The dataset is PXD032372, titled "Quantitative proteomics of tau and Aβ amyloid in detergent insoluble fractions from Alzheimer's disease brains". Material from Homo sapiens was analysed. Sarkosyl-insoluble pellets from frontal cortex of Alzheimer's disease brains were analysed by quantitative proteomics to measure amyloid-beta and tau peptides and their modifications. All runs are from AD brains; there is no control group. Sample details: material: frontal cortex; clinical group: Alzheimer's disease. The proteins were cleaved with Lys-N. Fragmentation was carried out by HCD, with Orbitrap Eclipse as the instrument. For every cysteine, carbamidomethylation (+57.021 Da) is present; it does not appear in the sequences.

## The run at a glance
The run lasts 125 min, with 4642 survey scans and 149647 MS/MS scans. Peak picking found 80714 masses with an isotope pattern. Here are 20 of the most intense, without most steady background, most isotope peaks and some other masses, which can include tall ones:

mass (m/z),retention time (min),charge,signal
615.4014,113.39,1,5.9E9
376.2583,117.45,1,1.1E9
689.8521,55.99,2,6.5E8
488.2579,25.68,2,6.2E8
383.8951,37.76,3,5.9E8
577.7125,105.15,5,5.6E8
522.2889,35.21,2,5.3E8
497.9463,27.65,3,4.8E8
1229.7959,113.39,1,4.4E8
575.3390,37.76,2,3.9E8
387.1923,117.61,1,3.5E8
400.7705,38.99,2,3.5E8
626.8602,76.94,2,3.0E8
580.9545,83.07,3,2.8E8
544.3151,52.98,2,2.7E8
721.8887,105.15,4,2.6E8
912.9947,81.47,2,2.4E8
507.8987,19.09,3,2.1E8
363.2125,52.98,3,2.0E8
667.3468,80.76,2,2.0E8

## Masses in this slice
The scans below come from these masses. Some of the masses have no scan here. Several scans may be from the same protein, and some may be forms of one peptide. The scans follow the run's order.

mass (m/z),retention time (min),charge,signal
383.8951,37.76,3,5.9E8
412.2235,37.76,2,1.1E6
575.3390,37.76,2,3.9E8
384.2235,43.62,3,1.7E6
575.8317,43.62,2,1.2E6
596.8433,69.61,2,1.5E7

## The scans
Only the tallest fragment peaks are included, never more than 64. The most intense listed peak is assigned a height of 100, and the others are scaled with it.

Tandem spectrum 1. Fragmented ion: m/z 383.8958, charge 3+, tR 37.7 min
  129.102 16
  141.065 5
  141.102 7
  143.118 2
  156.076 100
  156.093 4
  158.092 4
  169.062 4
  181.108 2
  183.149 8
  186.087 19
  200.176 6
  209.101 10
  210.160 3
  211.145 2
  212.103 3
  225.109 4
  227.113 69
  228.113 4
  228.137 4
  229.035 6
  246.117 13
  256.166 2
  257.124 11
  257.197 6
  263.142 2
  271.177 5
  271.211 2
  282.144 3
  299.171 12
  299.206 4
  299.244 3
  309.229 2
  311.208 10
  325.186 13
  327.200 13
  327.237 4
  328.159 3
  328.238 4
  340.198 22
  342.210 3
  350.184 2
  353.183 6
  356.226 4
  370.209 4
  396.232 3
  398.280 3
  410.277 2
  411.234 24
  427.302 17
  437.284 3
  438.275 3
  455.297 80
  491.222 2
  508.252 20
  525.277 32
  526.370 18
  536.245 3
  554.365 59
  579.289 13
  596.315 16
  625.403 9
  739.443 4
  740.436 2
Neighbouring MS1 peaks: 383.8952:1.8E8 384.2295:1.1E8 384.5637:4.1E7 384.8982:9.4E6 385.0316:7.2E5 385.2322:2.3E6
Ion assignments:
y1 +H 156.076
y2 +A 227.113
y3 +L 340.198
y4 +A 411.234
y5 +N 525.277
y5 2+ 263.142
y6 +A 596.315
b3 +KVV 327.237
b5 +AG 455.297
b6 +V 554.365
b7 +A 625.403
b8 +N 739.443
y2-H2O 209.101
y5-NH3 508.252
y6-NH3 579.289
b2-H2O 210.160
b2-NH3 211.145
b3-H2O 309.229
b5-H2O 437.284
b5-NH3 438.275
a2 200.176
a3 299.244
a5 427.302
a6 526.370
internal AN-CO 158.092
internal AN 186.087
internal ALA 256.166
internal ANA 257.124
internal NAL 299.171
internal VVAG 327.200
internal ANAL 370.209
Top hit: KVVAGVANALAH (0.99)

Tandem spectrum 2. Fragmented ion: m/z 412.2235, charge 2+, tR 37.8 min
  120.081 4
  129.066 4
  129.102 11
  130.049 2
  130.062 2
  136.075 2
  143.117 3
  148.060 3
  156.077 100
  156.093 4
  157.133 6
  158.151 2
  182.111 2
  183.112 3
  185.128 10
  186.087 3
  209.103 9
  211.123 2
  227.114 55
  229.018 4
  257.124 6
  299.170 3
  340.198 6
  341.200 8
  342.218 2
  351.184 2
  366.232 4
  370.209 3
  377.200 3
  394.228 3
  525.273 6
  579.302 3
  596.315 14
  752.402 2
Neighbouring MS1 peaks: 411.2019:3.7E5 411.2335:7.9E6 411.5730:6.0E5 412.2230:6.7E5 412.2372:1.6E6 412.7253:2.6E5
Relative to scan 1, this peptide measures about 326.23 Da lighter. The two peak together, so the shorter may have broken off the longer in the ion source. Shared peaks include that scan's y1, y2, y3, y5 and y6. Moved by the same mass: scan 1's b5 to 129.066 (b2 here), b7 to 299.170 (b4 here).
Ion assignments:
y1 +H 156.077
y2 +A 227.114
y3 +L 340.198
y5 +NA 525.273
y6 +A 596.315
y8 +GV 752.402
b2 +AG 129.066
b4 +VA 299.170
y2-H2O 209.103
internal AL-CO 157.133
internal AL 185.128
internal AN 186.087
internal ANA 257.124
internal ANAL 370.209
Top hit: AGVANALAH (0.99)

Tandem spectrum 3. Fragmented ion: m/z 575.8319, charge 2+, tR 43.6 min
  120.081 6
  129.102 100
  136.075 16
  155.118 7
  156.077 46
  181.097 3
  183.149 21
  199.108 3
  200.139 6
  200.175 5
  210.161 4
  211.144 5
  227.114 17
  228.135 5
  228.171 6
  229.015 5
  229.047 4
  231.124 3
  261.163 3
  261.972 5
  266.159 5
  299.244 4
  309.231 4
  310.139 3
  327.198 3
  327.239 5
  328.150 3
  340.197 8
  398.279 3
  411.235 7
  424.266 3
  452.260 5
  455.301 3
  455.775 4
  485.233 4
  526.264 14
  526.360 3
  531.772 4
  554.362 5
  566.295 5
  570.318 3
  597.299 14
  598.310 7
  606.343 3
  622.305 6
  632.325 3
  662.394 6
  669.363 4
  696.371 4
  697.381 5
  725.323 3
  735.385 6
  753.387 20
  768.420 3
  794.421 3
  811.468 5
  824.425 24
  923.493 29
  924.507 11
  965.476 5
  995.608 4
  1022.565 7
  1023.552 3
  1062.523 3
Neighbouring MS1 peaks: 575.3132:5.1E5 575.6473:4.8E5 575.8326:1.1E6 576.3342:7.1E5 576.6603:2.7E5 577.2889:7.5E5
Against scan 1, the neutral mass is about 0.98 Da heavier. Recurring here: scan 1's b3, b5, b6, y1, y2, y3 and y4. Moved by the same mass: that scan's y5 to 526.264, y6 to 597.299.
Ion assignments:
y1 +H 156.077
y2 +A 227.114
y3 +L 340.197
y4 +A 411.235
y5 +N(deam) 526.264
y6 +A 597.299
y7 +V 696.371
y8 +G 753.387
y9 +A 824.425
y10 +V 923.493
y11 +V 1022.565
b2 +KV 228.171
b3 +V 327.239
b4 +A 398.279
b5 +G 455.301
b6 +V 554.362
b9 +AN(deam)A 811.468
b2-H2O 210.161
b2-NH3 211.144
b3-H2O 309.231
a2 200.175
a3 299.244
internal VAG 228.135
Top hit: KVVAGVAN(deam)ALAH (0.99)

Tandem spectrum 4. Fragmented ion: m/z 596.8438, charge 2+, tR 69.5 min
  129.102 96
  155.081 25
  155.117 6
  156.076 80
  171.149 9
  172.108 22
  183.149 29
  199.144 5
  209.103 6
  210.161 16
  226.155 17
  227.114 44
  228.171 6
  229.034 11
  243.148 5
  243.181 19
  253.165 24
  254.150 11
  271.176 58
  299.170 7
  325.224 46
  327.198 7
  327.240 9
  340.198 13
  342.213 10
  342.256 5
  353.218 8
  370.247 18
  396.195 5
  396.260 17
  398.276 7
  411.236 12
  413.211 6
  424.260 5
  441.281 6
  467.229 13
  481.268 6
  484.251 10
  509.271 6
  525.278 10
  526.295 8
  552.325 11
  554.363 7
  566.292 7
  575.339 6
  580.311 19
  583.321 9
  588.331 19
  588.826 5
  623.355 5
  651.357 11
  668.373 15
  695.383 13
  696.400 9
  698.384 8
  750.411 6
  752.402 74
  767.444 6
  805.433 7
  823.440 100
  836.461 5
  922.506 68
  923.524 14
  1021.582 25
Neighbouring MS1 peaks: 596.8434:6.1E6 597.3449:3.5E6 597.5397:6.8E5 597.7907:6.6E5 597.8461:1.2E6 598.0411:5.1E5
Compared with scan 1, the neutral mass is about 43.01 Da heavier. Shared peaks include that scan's y1, y2, y3, y4 and y5. Shifted by that mass: scan 1's b3 to 370.247.
Ion assignments:
y1 +H 156.076
y2 +A 227.114
y3 +L 340.198
y4 +A 411.236
y5 +N 525.278
y7 +VA 695.383
y8 +G 752.402
y9 +A 823.440
y10 +V 922.506
y11 +V 1021.582
b1 +(carb)-K 172.108
b2 +V 271.176
b3 +V 370.247
b4 +A 441.281
y2-H2O 209.103
b2-H2O 253.165
b2-NH3 254.150
b3-NH3 353.218
b4-NH3 424.260
b9-NH3 836.461
a2 243.181
prec-NH3 2+ 588.331
internal VV-CO 171.149
internal VV 199.144
internal NAL 299.170
Top hit: (carb)-KVVAGVANALAH (0.90)

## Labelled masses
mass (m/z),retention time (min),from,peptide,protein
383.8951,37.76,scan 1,KVVAGVANALAH,HBB (or a close relative)
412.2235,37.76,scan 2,AGVANALAH,HBB (or a close relative)
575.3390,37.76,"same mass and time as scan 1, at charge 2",KVVAGVANALAH,HBB (or a close relative)
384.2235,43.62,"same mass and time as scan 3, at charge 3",KVVAGVAN(deam)ALAH,HBB (or a close relative)
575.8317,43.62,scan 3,KVVAGVAN(deam)ALAH,HBB (or a close relative)
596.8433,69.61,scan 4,(carb)-KVVAGVANALAH,HBB (or a close relative)

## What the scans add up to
- Scans 1, 2, 3 and 4: 2 peptides of Hemoglobin subunit beta (HBB, P68871). These scans cover residues 133-144 of its 147 residues. Each could also come from a close relative.